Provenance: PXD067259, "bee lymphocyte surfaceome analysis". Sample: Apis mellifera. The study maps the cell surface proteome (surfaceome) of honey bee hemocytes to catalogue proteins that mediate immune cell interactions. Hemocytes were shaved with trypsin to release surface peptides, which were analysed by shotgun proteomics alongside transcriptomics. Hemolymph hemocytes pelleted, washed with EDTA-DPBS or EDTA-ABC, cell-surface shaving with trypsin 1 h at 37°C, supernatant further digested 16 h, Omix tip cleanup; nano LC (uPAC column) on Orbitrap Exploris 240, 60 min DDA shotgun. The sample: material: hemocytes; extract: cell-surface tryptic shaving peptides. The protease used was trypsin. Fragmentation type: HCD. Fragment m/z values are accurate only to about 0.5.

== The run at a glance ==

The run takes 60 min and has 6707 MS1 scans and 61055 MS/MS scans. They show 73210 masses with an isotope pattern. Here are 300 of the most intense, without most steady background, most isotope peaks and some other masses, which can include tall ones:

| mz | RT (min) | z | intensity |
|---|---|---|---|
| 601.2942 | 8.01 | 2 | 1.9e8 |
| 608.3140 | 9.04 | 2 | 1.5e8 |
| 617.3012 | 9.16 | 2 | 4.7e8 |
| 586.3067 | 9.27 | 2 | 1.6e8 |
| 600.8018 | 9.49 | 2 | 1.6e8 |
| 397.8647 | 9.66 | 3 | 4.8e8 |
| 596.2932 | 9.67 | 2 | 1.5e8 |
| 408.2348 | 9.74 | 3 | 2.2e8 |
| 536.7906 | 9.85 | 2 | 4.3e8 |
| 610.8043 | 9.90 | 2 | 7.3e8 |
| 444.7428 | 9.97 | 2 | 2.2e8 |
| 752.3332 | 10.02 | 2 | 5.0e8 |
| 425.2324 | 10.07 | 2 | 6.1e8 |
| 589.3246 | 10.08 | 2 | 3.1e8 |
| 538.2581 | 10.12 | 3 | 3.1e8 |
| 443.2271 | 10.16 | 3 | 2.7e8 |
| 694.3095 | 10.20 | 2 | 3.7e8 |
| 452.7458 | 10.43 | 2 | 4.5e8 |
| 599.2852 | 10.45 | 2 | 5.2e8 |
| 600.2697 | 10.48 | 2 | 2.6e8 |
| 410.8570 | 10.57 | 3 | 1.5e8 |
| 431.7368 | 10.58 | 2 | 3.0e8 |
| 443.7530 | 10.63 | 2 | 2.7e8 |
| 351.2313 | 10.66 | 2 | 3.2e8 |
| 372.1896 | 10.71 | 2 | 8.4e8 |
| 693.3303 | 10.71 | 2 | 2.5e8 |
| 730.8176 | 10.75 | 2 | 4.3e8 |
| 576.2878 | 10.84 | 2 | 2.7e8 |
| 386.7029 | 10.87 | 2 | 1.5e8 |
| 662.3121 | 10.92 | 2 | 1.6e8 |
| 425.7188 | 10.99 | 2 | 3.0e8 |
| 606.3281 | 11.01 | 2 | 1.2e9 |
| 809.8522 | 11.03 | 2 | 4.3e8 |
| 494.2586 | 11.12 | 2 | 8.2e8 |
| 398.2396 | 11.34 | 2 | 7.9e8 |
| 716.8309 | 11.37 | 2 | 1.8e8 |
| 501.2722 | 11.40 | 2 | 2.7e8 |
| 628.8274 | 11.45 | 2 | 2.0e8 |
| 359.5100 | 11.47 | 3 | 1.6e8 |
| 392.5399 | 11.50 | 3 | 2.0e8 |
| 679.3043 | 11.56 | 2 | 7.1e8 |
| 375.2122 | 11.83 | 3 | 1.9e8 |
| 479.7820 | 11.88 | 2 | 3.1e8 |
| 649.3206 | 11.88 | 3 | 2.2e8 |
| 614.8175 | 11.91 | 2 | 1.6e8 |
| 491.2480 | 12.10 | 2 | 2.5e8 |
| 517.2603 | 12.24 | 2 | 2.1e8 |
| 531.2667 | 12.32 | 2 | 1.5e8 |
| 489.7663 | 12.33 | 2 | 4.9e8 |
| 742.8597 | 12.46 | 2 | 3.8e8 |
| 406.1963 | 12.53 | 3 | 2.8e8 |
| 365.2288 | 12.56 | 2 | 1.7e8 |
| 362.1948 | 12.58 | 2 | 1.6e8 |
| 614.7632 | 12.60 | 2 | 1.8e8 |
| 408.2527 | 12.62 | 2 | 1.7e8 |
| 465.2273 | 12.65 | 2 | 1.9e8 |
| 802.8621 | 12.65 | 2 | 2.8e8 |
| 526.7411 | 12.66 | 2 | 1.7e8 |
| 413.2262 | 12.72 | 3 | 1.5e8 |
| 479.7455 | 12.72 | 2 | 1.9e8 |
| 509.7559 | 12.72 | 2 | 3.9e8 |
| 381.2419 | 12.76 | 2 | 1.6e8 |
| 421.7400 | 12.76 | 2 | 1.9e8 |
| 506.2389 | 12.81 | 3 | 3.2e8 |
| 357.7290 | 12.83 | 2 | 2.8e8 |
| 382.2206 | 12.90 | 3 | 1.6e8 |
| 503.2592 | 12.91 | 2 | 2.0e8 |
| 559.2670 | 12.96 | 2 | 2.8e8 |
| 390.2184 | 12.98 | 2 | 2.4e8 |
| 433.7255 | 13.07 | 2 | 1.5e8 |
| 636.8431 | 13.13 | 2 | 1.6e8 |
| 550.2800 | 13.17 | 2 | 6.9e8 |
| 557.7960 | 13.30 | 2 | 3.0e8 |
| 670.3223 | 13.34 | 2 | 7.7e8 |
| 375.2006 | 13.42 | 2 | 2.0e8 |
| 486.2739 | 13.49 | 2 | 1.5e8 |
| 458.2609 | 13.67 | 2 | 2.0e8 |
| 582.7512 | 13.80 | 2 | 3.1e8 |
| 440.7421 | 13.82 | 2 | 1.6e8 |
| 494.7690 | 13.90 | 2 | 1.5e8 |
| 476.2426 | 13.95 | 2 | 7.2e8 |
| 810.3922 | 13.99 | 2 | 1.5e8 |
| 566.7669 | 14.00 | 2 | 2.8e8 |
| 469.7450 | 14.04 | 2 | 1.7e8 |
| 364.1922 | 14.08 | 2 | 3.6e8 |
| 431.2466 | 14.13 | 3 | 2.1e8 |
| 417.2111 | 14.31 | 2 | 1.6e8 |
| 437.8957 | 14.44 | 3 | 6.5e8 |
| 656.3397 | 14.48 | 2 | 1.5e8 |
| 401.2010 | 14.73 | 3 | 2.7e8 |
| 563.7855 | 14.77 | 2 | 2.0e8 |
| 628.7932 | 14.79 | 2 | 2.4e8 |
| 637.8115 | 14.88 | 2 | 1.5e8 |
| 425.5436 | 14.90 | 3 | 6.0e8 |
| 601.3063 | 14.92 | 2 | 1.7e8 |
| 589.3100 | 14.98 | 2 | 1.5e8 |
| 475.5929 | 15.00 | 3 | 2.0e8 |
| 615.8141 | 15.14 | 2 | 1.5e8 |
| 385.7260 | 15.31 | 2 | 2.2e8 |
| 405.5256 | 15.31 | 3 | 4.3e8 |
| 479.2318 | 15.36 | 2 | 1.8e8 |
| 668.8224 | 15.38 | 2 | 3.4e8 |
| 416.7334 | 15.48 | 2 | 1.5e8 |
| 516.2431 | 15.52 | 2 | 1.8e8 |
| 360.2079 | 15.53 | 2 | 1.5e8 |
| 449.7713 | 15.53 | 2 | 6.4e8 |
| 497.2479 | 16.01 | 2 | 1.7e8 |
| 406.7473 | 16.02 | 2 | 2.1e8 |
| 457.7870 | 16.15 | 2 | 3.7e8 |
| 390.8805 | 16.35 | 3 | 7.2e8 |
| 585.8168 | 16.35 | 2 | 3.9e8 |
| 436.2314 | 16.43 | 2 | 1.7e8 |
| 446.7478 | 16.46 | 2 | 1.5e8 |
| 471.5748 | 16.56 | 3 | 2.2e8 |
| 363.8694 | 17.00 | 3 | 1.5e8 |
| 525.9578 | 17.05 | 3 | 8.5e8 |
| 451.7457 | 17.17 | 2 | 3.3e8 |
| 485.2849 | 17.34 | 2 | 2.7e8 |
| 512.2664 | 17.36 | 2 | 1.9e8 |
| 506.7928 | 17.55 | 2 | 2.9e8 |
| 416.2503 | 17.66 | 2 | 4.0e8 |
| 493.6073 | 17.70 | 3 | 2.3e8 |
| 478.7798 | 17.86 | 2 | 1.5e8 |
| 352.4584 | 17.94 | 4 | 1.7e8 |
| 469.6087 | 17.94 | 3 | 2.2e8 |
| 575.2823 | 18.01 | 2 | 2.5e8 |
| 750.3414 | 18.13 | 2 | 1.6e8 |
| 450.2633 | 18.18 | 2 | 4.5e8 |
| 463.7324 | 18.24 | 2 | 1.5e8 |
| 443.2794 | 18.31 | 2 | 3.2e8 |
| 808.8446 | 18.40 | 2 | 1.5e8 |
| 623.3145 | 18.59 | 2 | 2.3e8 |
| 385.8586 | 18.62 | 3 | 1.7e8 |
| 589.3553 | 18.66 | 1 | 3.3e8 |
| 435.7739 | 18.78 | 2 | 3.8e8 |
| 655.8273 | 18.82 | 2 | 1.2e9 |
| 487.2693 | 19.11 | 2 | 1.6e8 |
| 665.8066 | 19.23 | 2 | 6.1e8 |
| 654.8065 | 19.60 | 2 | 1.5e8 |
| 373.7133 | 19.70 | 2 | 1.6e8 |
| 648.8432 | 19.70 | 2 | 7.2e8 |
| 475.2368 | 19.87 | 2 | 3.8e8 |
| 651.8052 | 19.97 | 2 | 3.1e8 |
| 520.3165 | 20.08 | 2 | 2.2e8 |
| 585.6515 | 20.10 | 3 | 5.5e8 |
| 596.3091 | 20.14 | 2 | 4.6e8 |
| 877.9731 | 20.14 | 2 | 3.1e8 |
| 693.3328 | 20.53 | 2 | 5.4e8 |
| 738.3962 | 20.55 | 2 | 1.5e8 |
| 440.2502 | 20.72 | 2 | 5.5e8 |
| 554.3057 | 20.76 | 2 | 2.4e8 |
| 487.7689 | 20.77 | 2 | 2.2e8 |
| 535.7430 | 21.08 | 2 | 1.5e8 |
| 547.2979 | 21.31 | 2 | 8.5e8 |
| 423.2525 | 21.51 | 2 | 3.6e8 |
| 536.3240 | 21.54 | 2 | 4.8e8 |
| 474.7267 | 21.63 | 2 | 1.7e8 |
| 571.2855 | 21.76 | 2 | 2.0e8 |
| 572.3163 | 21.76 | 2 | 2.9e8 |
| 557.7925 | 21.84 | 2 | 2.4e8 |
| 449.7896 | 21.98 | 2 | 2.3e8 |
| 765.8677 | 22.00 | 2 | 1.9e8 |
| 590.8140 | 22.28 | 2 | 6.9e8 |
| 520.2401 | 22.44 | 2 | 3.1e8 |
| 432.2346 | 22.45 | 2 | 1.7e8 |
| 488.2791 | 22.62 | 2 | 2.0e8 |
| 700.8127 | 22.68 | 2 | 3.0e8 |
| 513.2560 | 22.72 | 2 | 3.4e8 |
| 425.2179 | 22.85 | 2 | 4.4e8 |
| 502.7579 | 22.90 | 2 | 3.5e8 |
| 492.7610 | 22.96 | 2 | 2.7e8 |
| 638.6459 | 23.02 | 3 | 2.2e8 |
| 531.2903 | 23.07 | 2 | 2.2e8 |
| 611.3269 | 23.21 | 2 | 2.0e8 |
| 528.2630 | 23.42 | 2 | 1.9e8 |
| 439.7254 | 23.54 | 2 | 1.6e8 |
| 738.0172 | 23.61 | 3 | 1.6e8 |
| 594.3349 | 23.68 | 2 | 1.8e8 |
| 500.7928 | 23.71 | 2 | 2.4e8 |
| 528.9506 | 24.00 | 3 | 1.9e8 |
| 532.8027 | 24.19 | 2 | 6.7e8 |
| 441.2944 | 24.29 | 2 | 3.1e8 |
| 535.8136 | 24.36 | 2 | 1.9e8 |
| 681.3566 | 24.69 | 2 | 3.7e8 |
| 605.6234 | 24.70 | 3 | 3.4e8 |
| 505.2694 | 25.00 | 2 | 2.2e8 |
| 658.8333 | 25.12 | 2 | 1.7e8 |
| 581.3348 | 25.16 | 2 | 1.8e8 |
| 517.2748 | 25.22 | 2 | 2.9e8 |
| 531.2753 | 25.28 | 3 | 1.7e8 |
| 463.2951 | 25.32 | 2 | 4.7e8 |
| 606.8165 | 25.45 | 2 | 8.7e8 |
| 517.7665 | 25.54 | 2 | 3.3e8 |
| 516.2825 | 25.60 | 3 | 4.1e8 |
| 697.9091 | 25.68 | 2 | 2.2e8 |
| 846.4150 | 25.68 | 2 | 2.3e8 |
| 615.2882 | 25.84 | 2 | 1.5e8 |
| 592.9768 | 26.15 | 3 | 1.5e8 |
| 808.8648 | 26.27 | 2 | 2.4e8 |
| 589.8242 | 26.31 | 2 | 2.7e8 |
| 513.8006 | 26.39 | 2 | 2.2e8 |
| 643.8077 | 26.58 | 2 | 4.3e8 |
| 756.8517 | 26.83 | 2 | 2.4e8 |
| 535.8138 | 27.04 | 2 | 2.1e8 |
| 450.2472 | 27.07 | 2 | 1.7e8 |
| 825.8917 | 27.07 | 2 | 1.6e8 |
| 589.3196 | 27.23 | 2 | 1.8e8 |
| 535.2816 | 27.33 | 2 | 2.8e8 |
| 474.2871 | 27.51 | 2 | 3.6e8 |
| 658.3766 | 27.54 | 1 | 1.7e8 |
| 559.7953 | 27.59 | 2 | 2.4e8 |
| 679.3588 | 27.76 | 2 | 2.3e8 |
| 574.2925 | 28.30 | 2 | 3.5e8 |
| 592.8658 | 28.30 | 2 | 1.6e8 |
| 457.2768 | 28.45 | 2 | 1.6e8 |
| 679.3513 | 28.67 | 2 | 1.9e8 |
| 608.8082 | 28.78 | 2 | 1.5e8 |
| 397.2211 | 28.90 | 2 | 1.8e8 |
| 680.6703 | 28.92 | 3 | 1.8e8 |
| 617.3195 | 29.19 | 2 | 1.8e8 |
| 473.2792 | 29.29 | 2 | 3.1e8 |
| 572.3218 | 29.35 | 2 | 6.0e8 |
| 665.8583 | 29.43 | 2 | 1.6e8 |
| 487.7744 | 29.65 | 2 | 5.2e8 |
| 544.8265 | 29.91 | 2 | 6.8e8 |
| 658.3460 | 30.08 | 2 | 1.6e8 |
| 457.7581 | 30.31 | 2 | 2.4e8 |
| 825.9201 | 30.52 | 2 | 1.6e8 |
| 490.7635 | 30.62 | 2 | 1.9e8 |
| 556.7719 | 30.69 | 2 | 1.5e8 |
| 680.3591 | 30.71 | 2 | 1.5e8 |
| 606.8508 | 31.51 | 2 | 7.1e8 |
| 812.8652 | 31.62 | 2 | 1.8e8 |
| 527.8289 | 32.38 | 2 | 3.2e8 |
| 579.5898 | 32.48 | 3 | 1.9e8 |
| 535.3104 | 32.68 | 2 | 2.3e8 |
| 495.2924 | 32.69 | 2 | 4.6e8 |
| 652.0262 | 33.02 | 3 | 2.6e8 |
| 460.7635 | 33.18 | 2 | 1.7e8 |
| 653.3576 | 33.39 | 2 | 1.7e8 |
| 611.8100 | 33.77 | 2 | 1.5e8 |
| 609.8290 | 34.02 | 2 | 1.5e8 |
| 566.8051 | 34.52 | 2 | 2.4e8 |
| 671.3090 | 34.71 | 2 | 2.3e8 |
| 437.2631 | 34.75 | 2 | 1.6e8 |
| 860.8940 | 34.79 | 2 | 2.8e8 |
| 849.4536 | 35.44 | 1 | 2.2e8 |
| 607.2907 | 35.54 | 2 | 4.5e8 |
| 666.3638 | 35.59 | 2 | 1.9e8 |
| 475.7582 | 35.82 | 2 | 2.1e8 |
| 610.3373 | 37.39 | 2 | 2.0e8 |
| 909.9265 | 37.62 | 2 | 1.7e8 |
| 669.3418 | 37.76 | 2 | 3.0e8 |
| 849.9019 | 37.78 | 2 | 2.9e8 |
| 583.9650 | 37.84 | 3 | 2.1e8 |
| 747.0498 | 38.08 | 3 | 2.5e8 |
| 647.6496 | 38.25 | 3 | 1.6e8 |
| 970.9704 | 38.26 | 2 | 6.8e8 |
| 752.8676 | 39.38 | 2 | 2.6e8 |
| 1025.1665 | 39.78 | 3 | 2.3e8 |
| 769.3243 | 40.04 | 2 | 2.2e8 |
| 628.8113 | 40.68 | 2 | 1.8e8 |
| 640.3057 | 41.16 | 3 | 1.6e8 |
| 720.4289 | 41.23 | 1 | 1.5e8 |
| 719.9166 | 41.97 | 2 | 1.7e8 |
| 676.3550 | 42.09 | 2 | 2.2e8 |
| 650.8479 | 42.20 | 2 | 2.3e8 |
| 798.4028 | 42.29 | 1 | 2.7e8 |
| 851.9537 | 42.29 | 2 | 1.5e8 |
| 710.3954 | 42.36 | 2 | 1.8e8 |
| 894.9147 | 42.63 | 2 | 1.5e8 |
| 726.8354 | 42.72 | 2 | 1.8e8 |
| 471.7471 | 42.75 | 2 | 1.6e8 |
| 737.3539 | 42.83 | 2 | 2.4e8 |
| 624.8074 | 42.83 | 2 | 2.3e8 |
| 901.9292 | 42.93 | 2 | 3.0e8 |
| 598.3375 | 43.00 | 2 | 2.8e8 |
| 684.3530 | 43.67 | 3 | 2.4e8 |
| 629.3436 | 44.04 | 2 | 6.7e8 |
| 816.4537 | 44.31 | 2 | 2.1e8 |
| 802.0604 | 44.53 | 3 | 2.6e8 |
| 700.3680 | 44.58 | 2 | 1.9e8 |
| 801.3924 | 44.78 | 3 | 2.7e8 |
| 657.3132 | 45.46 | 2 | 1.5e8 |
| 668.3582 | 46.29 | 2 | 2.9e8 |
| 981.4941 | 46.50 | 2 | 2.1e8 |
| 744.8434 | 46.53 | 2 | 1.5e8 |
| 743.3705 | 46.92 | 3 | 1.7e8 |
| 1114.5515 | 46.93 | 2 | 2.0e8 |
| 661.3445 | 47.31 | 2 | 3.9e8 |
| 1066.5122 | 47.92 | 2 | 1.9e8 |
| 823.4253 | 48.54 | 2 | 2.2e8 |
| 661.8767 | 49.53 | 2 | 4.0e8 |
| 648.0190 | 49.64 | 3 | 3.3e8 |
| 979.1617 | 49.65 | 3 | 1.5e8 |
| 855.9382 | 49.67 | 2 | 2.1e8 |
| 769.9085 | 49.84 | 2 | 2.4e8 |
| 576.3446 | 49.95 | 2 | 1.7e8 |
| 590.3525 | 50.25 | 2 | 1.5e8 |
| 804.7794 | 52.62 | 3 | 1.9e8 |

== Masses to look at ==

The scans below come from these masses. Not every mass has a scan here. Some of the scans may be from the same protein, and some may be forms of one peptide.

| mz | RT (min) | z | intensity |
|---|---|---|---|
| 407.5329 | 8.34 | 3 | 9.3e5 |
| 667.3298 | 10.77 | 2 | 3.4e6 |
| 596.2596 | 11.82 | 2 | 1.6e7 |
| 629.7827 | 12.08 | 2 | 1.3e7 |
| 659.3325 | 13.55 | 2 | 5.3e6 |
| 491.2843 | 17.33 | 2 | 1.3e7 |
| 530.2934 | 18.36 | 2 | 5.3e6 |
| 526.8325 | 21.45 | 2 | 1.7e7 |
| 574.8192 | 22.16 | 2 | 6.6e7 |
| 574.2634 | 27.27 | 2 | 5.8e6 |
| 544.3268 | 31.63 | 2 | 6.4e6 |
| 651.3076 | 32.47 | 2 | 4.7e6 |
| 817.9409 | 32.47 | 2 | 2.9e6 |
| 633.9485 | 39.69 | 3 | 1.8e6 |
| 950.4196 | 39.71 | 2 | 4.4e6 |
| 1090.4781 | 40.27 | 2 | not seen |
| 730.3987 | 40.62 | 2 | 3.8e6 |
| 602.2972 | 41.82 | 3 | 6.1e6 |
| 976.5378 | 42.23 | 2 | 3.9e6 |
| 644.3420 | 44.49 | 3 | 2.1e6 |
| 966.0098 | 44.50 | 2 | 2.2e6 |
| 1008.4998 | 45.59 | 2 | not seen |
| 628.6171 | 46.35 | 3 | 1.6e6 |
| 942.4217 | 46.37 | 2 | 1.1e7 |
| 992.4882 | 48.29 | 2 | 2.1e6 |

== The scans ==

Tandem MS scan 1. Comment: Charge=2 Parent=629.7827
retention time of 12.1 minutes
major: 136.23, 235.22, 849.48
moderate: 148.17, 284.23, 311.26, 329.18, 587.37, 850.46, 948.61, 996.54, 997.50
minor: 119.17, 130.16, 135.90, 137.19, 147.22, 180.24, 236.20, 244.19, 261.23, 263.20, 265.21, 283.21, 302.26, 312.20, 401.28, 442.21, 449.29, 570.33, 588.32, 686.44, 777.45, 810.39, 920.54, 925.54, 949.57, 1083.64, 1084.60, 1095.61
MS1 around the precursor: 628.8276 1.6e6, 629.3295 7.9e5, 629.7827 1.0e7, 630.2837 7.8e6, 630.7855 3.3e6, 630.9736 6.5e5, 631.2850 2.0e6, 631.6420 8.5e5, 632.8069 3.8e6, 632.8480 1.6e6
Interpreted peaks: b7 = 849.48; a2 = 235.22; y8 = 996.54; b7 isotope = 850.46; y1 = 148.17; b8 = 948.61; y2 = 311.26; y8 isotope = 997.50; b5-H2O = 587.37; b8 isotope = 949.57; b2 = 263.20; y1-H2O = 130.16; a9 = 1083.64; y9 = 1095.61; a8 = 920.54; y6 = 810.39; y7 = 925.54; b4 = 449.29
Top hit: YVADREDVYE (98%)
Protein: Acyl carrier protein (LOC102654169, A0A7M7IEF5)

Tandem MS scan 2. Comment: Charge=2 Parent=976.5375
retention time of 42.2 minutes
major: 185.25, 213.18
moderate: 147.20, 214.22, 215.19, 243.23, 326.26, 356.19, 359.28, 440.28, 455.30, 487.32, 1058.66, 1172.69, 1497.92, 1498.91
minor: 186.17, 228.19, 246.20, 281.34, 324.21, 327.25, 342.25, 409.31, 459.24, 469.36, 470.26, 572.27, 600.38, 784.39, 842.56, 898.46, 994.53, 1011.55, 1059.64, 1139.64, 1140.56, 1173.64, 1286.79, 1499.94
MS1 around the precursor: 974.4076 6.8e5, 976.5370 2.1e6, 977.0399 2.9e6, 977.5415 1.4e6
Interpreted peaks: b2 = 213.18; a2 = 185.25; b3 = 326.26; y13 = 1497.92; y1 = 147.20; y4 = 487.32; y10 = 1172.69; b4 = 455.30; y9 = 1058.66; y3 = 359.28; y2 = 246.20; y4-NH3 = 470.26; y3-NH3 = 342.25; y7 = 842.56; y9 isotope = 1059.64; y10 isotope = 1173.64; y2-H2O = 228.19; y4-H2O = 469.36; y5 = 600.38
Top hit: LVLEPDLNSEQNIQLVK (99%)
Protein: Carnitine O-palmitoyltransferase 2, mitochondrial (LOC411473, A0A7M7R5J0)

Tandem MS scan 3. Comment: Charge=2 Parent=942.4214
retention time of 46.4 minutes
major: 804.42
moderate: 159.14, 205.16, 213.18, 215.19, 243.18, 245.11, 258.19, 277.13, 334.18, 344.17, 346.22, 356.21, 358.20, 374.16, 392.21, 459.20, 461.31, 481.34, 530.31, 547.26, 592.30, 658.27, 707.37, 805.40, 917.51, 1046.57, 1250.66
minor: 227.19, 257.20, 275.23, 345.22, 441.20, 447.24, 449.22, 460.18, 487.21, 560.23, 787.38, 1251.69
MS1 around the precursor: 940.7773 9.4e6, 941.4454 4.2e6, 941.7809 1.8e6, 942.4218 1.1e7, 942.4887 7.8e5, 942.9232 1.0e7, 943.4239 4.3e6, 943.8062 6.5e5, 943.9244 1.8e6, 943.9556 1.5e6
Interpreted peaks: y7 = 804.42; a4 or y8++ = 459.20; b3 = 358.20; b2 = 243.18; y3 = 346.22; y5 = 592.30; a2 = 215.19; y7 isotope = 805.40; y11 = 1250.66; y8 = 917.51; y4 = 461.31; y2-NH3 = 258.19; y6 = 707.37; y9 = 1046.57; y2 = 275.23; b4 = 487.21; y11 isotope = 1251.69; y2-H2O = 257.20; y7-NH3 = 787.38
Top hit: IEDEFGFEIPDMDAQK (99%)
Protein: Acyl carrier protein (LOC102654169, A0A7M7IEF5)

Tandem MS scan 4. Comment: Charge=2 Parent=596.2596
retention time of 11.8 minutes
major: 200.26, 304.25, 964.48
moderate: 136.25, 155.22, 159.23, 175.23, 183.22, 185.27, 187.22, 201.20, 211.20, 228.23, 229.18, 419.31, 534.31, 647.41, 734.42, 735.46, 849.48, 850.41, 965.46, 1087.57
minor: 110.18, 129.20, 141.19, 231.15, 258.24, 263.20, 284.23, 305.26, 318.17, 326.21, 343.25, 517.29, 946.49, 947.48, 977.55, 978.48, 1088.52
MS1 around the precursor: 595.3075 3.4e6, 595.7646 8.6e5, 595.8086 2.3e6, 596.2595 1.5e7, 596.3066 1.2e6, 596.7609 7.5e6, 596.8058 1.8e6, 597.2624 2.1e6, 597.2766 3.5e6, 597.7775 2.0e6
Interpreted peaks: a2 = 200.26; y2 = 304.25; y8 = 964.48; y6 = 734.42; y7 = 849.48; y1 = 175.23; y8 isotope = 965.46; b2 = 228.23; y3 = 419.31; y4 = 534.31; b2-NH3 = 211.20; y7 isotope = 850.41; y5 = 647.41; y6 isotope = 735.46; y8-H2O = 946.49; b3 = 343.25; b3-NH3 = 326.21
Top hit: NLDDSIDDER (99%)
Protein: Polyadenylate-binding protein (LOC412602, A0A7M7LMV6)

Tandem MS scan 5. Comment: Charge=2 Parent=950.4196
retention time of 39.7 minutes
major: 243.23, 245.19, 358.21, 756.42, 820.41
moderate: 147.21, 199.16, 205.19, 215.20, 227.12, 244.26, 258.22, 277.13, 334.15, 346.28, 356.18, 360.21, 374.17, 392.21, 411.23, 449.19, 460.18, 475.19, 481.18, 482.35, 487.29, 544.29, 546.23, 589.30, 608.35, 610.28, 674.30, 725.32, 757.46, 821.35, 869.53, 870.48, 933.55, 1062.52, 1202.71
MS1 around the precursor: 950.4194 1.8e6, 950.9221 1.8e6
Against scan 3, this peptide measures about 16.00 Da heavier. Recurring here: that scan's b2, b3, b4 and y3. Shifted by that mass: that scan's y5 to 608.35, y7 to 820.41, y8 to 933.55, y9 to 1062.52.
Interpreted peaks: y7 = 820.41; b3 = 358.21; b2 = 243.23; a2 = 215.20; y7 isotope = 821.35; y3 = 346.28; y5 = 608.35; y8 = 933.55; b6-NH3 = 674.30; y2-NH3 = 258.22; b4 = 487.29; y9 = 1062.52; y1 = 147.21
Top hit: IEDEFGFEIPDM(ox)DAQK (99%)
Protein: Acyl carrier protein (LOC102654169, A0A7M7IEF5)

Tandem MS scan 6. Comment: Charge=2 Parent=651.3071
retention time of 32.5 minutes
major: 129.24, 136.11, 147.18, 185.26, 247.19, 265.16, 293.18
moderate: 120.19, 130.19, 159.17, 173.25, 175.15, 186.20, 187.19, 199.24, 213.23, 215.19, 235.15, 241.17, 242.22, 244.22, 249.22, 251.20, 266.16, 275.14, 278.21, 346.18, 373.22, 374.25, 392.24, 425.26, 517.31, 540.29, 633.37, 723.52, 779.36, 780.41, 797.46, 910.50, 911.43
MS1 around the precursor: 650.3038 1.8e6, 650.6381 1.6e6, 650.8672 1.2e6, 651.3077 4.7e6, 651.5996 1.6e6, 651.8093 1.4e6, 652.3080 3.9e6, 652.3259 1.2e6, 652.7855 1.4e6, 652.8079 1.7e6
Interpreted peaks: a2 = 265.16; imm(Y) = 136.11; b2 = 293.18; y1 = 147.18; y1-H2O = 129.24; imm(F) = 120.19; y7 = 910.50; y6 = 797.46; y3 = 425.26; y6-NH3 = 780.41; b3 = 392.24; b3-H2O = 374.25; y2 = 278.21; b2-H2O = 275.14; b5 = 633.37; y4 = 540.29; y6-H2O = 779.36; y7 isotope = 911.43
Top hit: EYVIQEDFMK (99%)
Protein: 26S proteasome regulatory subunit 10B (551386, A0A7M7H4R2)

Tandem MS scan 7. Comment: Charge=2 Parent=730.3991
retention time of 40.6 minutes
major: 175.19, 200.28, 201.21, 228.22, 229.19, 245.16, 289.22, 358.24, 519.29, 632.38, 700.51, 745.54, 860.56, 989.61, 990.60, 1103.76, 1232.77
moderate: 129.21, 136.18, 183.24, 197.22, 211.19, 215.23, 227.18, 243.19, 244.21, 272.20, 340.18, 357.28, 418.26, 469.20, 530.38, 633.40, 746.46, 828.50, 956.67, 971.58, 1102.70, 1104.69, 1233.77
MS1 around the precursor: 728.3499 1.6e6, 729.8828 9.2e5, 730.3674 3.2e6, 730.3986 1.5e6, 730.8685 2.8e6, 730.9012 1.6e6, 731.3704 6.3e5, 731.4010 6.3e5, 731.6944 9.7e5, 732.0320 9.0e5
Interpreted peaks: a2 = 200.28; y9 = 1103.76; y1 = 175.19; b2 = 228.22; y6 = 700.51; b5 = 632.38; y10 = 1232.77; b3 = 357.28; y7 = 828.50; b3-NH3 = 340.18; y8 = 956.67; b2-NH3 = 211.19; y9 isotope = 1104.69; y4 = 530.38; y10 isotope = 1233.77; b5 isotope = 633.40
Top hit: NLEFQQGLLLER (99%)
Protein: Syntaxin-12 isoform X1 (LOC551222, A0A7M7L535)

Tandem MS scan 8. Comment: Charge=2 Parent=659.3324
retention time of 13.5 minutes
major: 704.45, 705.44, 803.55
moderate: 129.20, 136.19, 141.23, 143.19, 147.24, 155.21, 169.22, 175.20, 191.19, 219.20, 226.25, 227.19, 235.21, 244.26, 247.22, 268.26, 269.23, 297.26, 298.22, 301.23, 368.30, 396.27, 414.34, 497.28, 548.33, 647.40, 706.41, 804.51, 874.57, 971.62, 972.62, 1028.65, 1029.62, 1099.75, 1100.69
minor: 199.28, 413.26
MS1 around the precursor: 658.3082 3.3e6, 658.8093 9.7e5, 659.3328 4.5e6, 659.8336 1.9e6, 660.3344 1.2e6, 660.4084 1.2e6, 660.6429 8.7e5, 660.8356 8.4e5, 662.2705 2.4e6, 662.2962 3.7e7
Interpreted peaks: y7 = 704.45; y7 isotope = 705.44; y8 = 803.55; b2 = 219.20; a2 = 191.19; y10 = 971.62; y2-H2O = 244.26; y5 = 548.33; y11 = 1028.65; y9 = 874.57; y8 isotope = 804.51; y10 isotope = 972.62; y12 = 1099.75; y11 isotope = 1029.62; y6 = 647.40; y1 = 175.20; b6-H2O = 497.28; y12 isotope = 1100.69
Top hit: SMAGPAVGVSAQSR (99%)
Protein: Polyadenylate-binding protein (LOC412602, A0A7M7LMV6)

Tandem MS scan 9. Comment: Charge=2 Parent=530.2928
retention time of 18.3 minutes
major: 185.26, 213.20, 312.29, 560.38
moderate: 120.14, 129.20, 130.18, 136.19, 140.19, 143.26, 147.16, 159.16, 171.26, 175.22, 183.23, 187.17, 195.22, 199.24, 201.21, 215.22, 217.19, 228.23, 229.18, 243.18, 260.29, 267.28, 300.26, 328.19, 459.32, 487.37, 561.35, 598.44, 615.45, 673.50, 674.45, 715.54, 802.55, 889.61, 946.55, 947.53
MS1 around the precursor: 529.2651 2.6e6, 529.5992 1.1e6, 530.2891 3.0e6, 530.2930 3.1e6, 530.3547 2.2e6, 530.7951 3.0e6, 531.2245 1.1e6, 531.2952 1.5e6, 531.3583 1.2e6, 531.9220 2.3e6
Interpreted peaks: y5 = 560.38; y6 = 673.50; b2 = 171.26; y9 = 946.55; y4 = 459.32; y9 isotope = 947.53; y1 = 175.22; y5 isotope = 561.35; y7 = 802.55; y8 = 889.61; y6 isotope = 674.45; a2 = 143.26
Top hit: LGSELTGNLR (98%)
Protein: Ribosome biogenesis protein NOP53 (412688, A0A7M7R8B5)

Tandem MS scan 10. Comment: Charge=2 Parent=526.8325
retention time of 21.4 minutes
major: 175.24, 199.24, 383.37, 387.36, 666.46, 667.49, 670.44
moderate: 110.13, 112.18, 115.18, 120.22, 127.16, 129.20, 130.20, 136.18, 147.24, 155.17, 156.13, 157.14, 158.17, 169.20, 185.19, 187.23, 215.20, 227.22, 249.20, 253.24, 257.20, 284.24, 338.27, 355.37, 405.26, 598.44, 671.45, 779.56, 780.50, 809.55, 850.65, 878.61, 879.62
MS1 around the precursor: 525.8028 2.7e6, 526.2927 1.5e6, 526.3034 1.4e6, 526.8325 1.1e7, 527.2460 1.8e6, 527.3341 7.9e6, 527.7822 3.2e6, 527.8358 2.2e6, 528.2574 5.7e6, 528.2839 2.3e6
Interpreted peaks: b6 = 666.46; y1 = 175.24; y6 = 670.44; y3 = 387.36; a2 = 199.24; b3 = 383.37; b6 isotope = 667.49; b7 = 779.56; y6 isotope = 671.45; b2 = 227.22; y7-NH3 = 809.55; b7 isotope = 780.50; y1-NH3 = 158.17; b8 = 878.61; y2-NH3 = 257.20; y1-H2O = 157.14; a8 = 850.65; a3 = 355.37; b8 isotope = 879.62
Top hit: LLRPADIVR (95%)
Protein: Acyl carrier protein (LOC102654169, A0A7M7IEF5)

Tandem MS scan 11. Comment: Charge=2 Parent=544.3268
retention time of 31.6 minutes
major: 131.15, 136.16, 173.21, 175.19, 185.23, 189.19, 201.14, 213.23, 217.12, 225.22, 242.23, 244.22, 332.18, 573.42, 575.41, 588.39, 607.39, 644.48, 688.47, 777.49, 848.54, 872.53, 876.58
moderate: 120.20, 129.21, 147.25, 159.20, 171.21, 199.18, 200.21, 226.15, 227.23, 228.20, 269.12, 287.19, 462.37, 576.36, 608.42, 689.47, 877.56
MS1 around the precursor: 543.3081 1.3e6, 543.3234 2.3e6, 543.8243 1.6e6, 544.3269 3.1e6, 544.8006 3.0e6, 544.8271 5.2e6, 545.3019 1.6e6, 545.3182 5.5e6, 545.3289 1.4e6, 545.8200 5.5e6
Interpreted peaks: y5 = 575.41; y6 = 688.47; y1 = 175.19; b2 = 173.21; b3-H2O = 269.12; y5 isotope = 576.36; y4 = 462.37; b3 = 287.19; y6 isotope = 689.47
Top hit: ATNLIISSLR (99%)
Protein: Carnitine O-palmitoyltransferase 2, mitochondrial (LOC411473, A0A7M7R5J0)

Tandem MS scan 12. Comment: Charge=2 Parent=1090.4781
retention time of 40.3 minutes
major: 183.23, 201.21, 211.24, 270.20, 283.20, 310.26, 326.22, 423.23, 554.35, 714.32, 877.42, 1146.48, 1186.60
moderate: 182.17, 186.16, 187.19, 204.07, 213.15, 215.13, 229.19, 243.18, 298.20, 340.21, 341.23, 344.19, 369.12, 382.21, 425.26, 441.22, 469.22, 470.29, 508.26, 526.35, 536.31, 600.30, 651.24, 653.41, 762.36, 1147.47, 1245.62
Interpreted peaks: b2-H2O = 211.24; b3-H2O = 326.22; y2 = 283.20; b4-H2O = 423.23; y8-H2O = 877.42; a2 = 201.21; y5 or b5 = 554.35; y6 = 651.24; y1 = 182.17; y3 = 382.21; b6 = 653.41; b3 = 344.19; a5 = 526.35; b5-H2O or y5-H2O = 536.31; b2 = 229.19; b4 = 441.22
Top hit: EVDPLVYNMSHEDPGDVTY (98%)
Protein: 26S proteasome regulatory subunit 10B (551386, A0A7M7H4R2)

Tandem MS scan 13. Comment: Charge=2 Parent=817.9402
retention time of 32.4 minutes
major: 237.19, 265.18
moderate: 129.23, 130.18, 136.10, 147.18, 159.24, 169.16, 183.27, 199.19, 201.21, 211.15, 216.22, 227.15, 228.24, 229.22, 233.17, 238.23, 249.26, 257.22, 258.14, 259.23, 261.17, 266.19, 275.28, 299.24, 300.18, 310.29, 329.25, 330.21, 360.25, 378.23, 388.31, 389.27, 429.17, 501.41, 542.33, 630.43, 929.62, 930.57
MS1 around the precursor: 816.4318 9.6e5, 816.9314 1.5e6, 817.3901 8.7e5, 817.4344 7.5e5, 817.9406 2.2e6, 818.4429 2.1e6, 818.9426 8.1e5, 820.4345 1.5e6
Interpreted peaks: a2 = 237.19; b2 = 265.18; imm(Y) = 136.10; y3 = 388.31; y1 = 147.18; y8 = 929.62; y2 = 275.28; b3-H2O = 360.25; b3 = 378.23; y1-NH3 = 130.18; y2-H2O = 257.22; y4 = 501.41; y5 = 630.43
Top hit: TYLSQIGNQEILQK (99%)
Protein: Carnitine O-palmitoyltransferase 2, mitochondrial (LOC411473, A0A7M7R5J0)

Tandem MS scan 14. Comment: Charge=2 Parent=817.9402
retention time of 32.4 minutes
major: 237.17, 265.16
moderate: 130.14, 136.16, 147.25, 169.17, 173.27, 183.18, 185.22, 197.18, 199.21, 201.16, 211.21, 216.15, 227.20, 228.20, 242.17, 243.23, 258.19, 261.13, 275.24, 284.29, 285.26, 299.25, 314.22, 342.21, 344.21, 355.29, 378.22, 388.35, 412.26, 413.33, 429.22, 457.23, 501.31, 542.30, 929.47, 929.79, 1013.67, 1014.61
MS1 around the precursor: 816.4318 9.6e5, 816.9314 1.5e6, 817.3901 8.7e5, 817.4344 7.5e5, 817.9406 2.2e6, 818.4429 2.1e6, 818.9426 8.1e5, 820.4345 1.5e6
Same precursor as scan 13 and at about the same time. Recurring here: that scan's b2, b3, y1, y2, y3, y4 and y8.
Interpreted peaks: a2 = 237.17; b2 = 265.16; imm(Y) = 136.16; y3 = 388.35; y2-NH3 = 258.19; y1 = 147.25; b3 = 378.22; y2 = 275.24; y8 = 929.47; y4 = 501.31; y1-NH3 = 130.14
Top hit: TYLSQIGNQEILQK (99%)
Protein: Carnitine O-palmitoyltransferase 2, mitochondrial (LOC411473, A0A7M7R5J0)

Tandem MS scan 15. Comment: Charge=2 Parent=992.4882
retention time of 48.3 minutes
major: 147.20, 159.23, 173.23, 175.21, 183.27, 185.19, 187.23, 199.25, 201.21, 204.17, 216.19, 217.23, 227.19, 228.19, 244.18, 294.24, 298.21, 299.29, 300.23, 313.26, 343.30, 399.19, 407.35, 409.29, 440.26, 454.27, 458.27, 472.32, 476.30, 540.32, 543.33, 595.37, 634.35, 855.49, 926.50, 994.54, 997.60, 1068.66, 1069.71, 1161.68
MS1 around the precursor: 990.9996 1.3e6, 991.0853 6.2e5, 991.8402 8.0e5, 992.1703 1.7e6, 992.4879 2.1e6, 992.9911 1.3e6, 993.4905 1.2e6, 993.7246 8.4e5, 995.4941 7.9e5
Interpreted peaks: y2 = 294.24; b2 = 159.23; y3 = 407.35; y1 = 147.20; y5 = 595.37; b5 = 476.30; b5-H2O = 458.27
Top hit: GTDDSLNTLAAATGTGMLFK (90%)
Protein: Mitochondrial import inner membrane translocase subunit Tim23 isoform X1 (552727, A0A7M7H2S8)

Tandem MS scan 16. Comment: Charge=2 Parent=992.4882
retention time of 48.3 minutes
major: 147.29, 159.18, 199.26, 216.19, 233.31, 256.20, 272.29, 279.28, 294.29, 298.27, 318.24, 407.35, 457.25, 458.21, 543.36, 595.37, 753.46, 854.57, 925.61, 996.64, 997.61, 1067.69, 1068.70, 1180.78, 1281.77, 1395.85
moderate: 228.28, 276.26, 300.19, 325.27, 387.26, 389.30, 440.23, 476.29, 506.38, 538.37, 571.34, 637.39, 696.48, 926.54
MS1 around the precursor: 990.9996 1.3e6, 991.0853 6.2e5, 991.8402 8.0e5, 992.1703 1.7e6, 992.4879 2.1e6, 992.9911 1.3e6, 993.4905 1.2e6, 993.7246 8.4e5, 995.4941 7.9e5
Same precursor as scan 15 and at about the same time. Shared peaks include that scan's b2, b5, y1, y2, y3 and y5.
Interpreted peaks: y11 = 1067.69; y10 = 996.64; y8 = 854.57; y9 = 925.61; y7 = 753.46; y2 = 294.29; y3 = 407.35; y5 = 595.37; y12 = 1180.78; b3-H2O = 256.20; y11 isotope = 1068.70; y1 = 147.29; y14 = 1395.85; b5-H2O = 458.21; y10 isotope = 997.61; y13 = 1281.77; b2 = 159.18; b5 = 476.29; b6-H2O = 571.34; y4 = 538.37; y2-H2O = 276.26; b4 = 389.30; y6 = 696.48; y9 isotope = 926.54
Top hit: GTDDSLNTLAAATGTGMLFK (99%)
Protein: Mitochondrial import inner membrane translocase subunit Tim23 isoform X1 (552727, A0A7M7H2S8)

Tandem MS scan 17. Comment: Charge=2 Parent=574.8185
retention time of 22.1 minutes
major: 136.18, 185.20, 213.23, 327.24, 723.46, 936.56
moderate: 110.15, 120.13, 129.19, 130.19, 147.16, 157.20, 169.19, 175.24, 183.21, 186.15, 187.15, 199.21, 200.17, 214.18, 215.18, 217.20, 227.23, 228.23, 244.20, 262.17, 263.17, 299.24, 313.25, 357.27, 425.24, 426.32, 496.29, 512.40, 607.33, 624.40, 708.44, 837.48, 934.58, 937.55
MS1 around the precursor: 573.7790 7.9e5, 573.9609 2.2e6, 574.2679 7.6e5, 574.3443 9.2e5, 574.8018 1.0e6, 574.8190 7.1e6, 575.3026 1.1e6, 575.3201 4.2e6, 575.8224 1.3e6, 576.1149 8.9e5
Interpreted peaks: a2 = 185.20; b2 = 213.23; imm(Y) = 136.18; y6 = 723.46; b3 = 327.24; y8 = 936.56; y4 = 496.29; y5 = 624.40; y3 = 425.24; y1 = 147.16; y1-H2O = 129.19; y2 = 262.17; y8 isotope = 937.55; a3 = 299.24; y5-NH3 = 607.33; y2-H2O = 244.20; b4 = 426.32
Top hit: VLNVVQAYDK (99%)
Protein: Acyl carrier protein (LOC102654169, A0A7M7IEF5)

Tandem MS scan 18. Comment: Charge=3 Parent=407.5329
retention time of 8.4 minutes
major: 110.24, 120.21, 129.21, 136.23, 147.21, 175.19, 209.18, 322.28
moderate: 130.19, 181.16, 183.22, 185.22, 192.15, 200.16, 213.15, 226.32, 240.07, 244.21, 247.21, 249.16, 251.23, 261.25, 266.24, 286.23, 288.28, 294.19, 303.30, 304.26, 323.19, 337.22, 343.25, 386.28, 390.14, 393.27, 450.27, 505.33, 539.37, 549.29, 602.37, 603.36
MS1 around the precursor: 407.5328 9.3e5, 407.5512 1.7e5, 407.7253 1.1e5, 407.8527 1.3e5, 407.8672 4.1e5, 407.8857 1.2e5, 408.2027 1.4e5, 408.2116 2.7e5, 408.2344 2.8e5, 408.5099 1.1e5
Interpreted peaks: imm(Y) = 136.23; b2 = 209.18; y1 = 175.19; b3 = 322.28; imm(H) = 110.24; b7++ = 386.28; y2 = 303.30; a2 = 181.16; y2-NH3 = 286.23; b4 = 393.27; y3 or y7++ = 450.27; a3 = 294.19
Top hit: AHLASQYM(ox)QR (99%)
Protein: Polyadenylate-binding protein (LOC412602, A0A7M7LMV6)

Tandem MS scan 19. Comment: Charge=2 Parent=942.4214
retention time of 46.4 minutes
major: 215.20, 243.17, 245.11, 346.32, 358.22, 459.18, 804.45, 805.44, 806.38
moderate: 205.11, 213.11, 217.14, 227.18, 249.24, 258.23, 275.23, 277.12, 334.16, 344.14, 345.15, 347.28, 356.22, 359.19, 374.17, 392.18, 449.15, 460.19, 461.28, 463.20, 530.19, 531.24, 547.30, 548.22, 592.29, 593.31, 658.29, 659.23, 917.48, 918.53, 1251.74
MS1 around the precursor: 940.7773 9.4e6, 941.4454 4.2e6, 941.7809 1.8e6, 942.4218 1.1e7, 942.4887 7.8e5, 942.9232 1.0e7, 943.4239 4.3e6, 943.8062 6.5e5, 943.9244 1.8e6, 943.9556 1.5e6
The same precursor as scan 3 and at about the same time. The peaks in common include scan 3's b2, b3, y2, y3, y4, y5, y7 and y8.
Interpreted peaks: y7 = 804.45; y8++ or a4 = 459.18; b3 = 358.22; b2 = 243.17; a2 = 215.20; y3 = 346.32; y5 = 592.29; y4 = 461.28; y2-NH3 = 258.23; y8 = 917.48; y5 isotope = 593.31; b3 isotope = 359.19; y2 = 275.23
Top hit: IEDEFGFEIPDMDAQK (99%)
Protein: Acyl carrier protein (LOC102654169, A0A7M7IEF5)

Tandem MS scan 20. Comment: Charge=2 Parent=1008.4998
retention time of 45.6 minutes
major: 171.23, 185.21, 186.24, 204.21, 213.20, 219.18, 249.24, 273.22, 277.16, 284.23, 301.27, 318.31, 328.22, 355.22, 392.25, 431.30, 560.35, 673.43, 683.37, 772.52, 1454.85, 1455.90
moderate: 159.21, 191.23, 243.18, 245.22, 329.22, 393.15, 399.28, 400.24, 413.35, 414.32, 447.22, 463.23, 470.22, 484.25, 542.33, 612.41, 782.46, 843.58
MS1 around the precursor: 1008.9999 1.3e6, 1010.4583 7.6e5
Interpreted peaks: y3 or b3 = 318.31; y4 = 431.30; b2 = 171.23; y6 = 673.43; y5 = 560.35; y2 = 204.21; y14 = 1454.85; y14 isotope = 1455.90; y7 = 772.52; y8 = 843.58; b4 = 447.22; y5-H2O = 542.33; y4-NH3 = 414.32; y4-H2O = 413.35
Top hit: VAFEDPDAAEQAVLELNGK (99%)
Protein: Polyadenylate-binding protein (LOC412602, A0A7M7LMV6)

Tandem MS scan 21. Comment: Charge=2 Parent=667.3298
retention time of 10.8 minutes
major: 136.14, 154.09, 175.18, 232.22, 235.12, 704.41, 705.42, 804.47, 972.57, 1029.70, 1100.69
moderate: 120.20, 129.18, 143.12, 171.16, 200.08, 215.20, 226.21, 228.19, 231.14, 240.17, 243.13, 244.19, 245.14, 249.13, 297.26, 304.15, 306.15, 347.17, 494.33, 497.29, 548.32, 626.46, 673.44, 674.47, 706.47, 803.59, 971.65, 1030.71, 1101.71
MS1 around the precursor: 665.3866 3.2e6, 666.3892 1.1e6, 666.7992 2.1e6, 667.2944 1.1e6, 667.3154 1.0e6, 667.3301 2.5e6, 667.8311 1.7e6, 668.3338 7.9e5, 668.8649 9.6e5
Against scan 8, this peptide measures about 15.99 Da heavier. Recurring here: scan 8's y1, y5, y7, y8 and y10. Moved by the same mass: scan 8's b2 to 235.12.
Interpreted peaks: y7 = 704.41; b2 = 235.12; y1 = 175.18; y5 = 548.32; y10 = 971.65; y8 = 803.59; y2-NH3 = 245.14; b3 = 306.15
Top hit: SM(ox)AGPAVGVSAQSR (99%)
Protein: Polyadenylate-binding protein (LOC412602, A0A7M7LMV6)

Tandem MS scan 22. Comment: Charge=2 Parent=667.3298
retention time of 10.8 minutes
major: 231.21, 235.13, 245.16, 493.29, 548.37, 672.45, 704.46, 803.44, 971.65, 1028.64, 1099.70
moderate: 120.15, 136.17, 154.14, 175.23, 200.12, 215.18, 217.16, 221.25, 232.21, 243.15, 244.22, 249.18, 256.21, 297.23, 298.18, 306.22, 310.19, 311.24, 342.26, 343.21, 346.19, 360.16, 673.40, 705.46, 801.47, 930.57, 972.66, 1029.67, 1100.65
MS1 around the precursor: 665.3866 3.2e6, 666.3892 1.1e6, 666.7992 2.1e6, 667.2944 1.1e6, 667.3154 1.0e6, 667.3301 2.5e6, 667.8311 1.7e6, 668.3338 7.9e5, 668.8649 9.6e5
The same precursor as scan 21 and at about the same time. Shared peaks include that scan's b2, b3, y1, y5, y7, y8 and y10.
Interpreted peaks: y7 = 704.46; y10 = 971.65; y2-NH3 = 245.16; b2 = 235.13; y12 = 1099.70; y8 = 803.44; y5 = 548.37; y11 = 1028.64; y1 = 175.23; y7 isotope = 705.46; b4-NH3 = 346.19; y10 isotope = 972.66; y12 isotope = 1100.65; y11 isotope = 1029.67; b3 = 306.22; b2-H2O = 217.16
Top hit: SM(ox)AGPAVGVSAQSR (99%)
Protein: Polyadenylate-binding protein (LOC412602, A0A7M7LMV6)

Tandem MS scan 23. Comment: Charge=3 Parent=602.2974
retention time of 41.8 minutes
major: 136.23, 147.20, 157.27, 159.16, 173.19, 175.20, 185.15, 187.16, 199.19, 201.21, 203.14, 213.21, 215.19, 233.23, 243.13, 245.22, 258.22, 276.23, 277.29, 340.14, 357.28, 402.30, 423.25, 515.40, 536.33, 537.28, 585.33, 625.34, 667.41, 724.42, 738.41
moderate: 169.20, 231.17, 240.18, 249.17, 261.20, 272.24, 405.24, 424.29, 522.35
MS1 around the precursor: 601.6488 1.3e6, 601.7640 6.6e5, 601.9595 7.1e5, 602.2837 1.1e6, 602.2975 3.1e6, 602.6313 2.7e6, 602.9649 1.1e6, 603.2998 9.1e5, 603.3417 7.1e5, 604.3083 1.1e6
Interpreted peaks: y3 = 423.25; y6 = 738.41; b7 = 724.42; y2 = 276.23; y1 = 147.20; y4 = 536.33; y5 = 667.41; b3 = 272.24; y3 isotope = 424.29; b5 = 522.35
Top hit: VGDLHSDITEAMLFEK (99%)
Protein: Polyadenylate-binding protein (LOC412602, A0A7M7LMV6)

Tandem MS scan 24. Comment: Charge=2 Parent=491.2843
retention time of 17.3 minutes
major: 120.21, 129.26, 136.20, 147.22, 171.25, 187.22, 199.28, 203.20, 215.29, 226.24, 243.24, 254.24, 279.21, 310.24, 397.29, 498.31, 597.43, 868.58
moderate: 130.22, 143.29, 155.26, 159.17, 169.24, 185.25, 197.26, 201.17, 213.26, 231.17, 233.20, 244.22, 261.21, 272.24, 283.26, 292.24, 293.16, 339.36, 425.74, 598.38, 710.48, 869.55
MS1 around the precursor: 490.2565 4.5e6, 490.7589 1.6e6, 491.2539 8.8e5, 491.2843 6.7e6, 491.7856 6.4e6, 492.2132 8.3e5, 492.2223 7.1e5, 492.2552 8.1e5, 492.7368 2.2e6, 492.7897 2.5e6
Interpreted peaks: imm(Y) = 136.20; y5 = 597.43; y4 = 498.31; y1 = 147.22; y8 = 868.58; y3 = 397.29; b2 = 171.25; b3-H2O = 254.24; y2 = 310.24; y1-H2O = 129.26; b3 = 272.24; y5 isotope = 598.38; y6 = 710.48; y2-NH3 = 293.16; y2-H2O = 292.24; y8 isotope = 869.55; a2 = 143.29
Top hit: LGTIVTSYK (99%)
Protein: Carnitine O-palmitoyltransferase 2, mitochondrial (LOC411473, A0A7M7R5J0)

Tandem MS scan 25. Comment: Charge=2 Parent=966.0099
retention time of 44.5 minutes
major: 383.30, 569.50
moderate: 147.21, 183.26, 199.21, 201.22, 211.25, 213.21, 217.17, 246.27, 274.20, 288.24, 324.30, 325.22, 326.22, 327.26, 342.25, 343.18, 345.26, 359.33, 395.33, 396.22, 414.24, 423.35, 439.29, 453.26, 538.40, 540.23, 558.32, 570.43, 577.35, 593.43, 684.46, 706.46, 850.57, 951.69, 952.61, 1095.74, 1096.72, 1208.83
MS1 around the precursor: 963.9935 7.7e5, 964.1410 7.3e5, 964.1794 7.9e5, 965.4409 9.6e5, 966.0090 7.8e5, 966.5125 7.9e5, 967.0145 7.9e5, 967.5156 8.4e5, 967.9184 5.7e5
Interpreted peaks: y5 = 569.50; y11 = 1095.74; y9 = 951.69; y5 isotope = 570.43; y2 = 246.27; y3 = 359.33; y6 = 684.46; y11 isotope = 1096.72; y17++ = 850.57; y1 = 147.21; b4-H2O = 343.18; y12 = 1208.83; y9 isotope = 952.61; b5-H2O = 414.24; b7-H2O = 558.32; y3-NH3 = 342.25
Top hit: GSSEAGSFIGSPAVDPLIVK (90%)
Protein: Zinc finger CCCH domain-containing protein 11A (LOC551279, A0A7M7GRJ3)

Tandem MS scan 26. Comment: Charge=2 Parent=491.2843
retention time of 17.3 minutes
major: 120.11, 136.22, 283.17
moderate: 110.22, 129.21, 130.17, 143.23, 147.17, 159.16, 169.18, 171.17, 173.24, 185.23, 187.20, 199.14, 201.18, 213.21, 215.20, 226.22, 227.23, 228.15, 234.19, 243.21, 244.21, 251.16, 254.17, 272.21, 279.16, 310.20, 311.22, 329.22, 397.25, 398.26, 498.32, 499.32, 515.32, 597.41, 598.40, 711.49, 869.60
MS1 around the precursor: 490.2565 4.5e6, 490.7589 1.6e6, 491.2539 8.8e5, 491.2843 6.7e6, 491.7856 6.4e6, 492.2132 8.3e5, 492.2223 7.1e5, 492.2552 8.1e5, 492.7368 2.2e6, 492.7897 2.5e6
Same precursor as scan 24 and at about the same time. Recurring here: that scan's b2, b3, y1, y2, y3, y4 and y5.
Interpreted peaks: imm(Y) = 136.22; y1 = 147.17; y1-H2O = 129.21; b3-H2O = 254.17; y5 = 597.41; b2 = 171.17; y4 = 498.32; b3 = 272.21; y3 = 397.25; a3 = 244.21; y2 = 310.20; a2 = 143.23
Top hit: LGTIVTSYK (99%)
Protein: Carnitine O-palmitoyltransferase 2, mitochondrial (LOC411473, A0A7M7R5J0)

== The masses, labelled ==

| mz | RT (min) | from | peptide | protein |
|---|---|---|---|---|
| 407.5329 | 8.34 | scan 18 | AHLASQYM(ox)QR | Polyadenylate-binding protein (A0A7M7LMV6) |
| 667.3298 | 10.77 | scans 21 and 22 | SM(ox)AGPAVGVSAQSR | Polyadenylate-binding protein (A0A7M7LMV6) |
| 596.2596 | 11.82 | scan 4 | NLDDSIDDER | Polyadenylate-binding protein (A0A7M7LMV6) |
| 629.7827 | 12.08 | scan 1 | YVADREDVYE | Acyl carrier protein (A0A7M7IEF5) |
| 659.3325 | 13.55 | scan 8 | SMAGPAVGVSAQSR | Polyadenylate-binding protein (A0A7M7LMV6) |
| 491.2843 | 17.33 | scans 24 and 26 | LGTIVTSYK | Carnitine O-palmitoyltransferase 2, mitochondrial (A0A7M7R5J0) |
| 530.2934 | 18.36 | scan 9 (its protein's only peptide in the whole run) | LGSELTGNLR | Ribosome biogenesis protein NOP53 (A0A7M7R8B5) (rests on one peptide) |
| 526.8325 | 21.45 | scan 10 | LLRPADIVR | Acyl carrier protein (A0A7M7IEF5) |
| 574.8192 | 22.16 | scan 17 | VLNVVQAYDK | Acyl carrier protein (A0A7M7IEF5) |
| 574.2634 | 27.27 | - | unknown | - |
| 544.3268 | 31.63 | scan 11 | ATNLIISSLR | Carnitine O-palmitoyltransferase 2, mitochondrial (A0A7M7R5J0) |
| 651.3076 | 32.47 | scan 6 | EYVIQEDFMK | 26S proteasome regulatory subunit 10B (A0A7M7H4R2) |
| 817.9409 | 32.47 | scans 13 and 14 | TYLSQIGNQEILQK | Carnitine O-palmitoyltransferase 2, mitochondrial (A0A7M7R5J0) |
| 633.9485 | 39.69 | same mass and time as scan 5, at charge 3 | IEDEFGFEIPDM(ox)DAQK | Acyl carrier protein (A0A7M7IEF5) |
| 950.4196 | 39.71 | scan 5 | IEDEFGFEIPDM(ox)DAQK | Acyl carrier protein (A0A7M7IEF5) |
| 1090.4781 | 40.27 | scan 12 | EVDPLVYNMSHEDPGDVTY | 26S proteasome regulatory subunit 10B (A0A7M7H4R2) |
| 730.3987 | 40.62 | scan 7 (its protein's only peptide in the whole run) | NLEFQQGLLLER | Syntaxin-12 isoform X1 (A0A7M7L535) (rests on one peptide) |
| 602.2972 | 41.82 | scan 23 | VGDLHSDITEAMLFEK | Polyadenylate-binding protein (A0A7M7LMV6) |
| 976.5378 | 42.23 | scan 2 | LVLEPDLNSEQNIQLVK | Carnitine O-palmitoyltransferase 2, mitochondrial (A0A7M7R5J0) |
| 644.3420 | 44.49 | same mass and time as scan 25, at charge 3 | GSSEAGSFIGSPAVDPLIVK | Zinc finger CCCH domain-containing protein 11A (A0A7M7GRJ3) |
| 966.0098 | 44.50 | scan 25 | GSSEAGSFIGSPAVDPLIVK | Zinc finger CCCH domain-containing protein 11A (A0A7M7GRJ3) |
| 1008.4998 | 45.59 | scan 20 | VAFEDPDAAEQAVLELNGK | Polyadenylate-binding protein (A0A7M7LMV6) |
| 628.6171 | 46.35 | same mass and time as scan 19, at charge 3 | IEDEFGFEIPDMDAQK | Acyl carrier protein (A0A7M7IEF5) |
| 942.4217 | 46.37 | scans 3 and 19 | IEDEFGFEIPDMDAQK | Acyl carrier protein (A0A7M7IEF5) |
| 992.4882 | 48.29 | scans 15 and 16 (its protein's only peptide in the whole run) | GTDDSLNTLAAATGTGMLFK | Mitochondrial import inner membrane translocase subunit Tim23 isoform X1 (A0A7M7H2S8) (rests on one peptide) |

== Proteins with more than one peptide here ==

- Scans 1, 3, 5, 10, 17 and 19: 4 peptides of Acyl carrier protein (LOC102654169, A0A7M7IEF5). These scans cover residues 75-84 and 154-188 of its 188 residues.
- Scans 2, 11, 13, 14, 24 and 26: 4 peptides of Carnitine O-palmitoyltransferase 2, mitochondrial (LOC411473, A0A7M7R5J0). These scans cover residues 142-168, 311-324 and 627-635 of its 662 residues.
- Scans 4, 8, 18, 20, 21, 22 and 23: 5 peptides of Polyadenylate-binding protein (LOC412602, A0A7M7LMV6). These scans cover residues 15-30, 237-255, 302-311, 378-387 and 497-510 of its 630 residues.
- Scans 6 and 12: 2 peptides of 26S proteasome regulatory subunit 10B (551386, A0A7M7H4R2). These scans cover residues 118-136 and 364-373 of its 393 residues.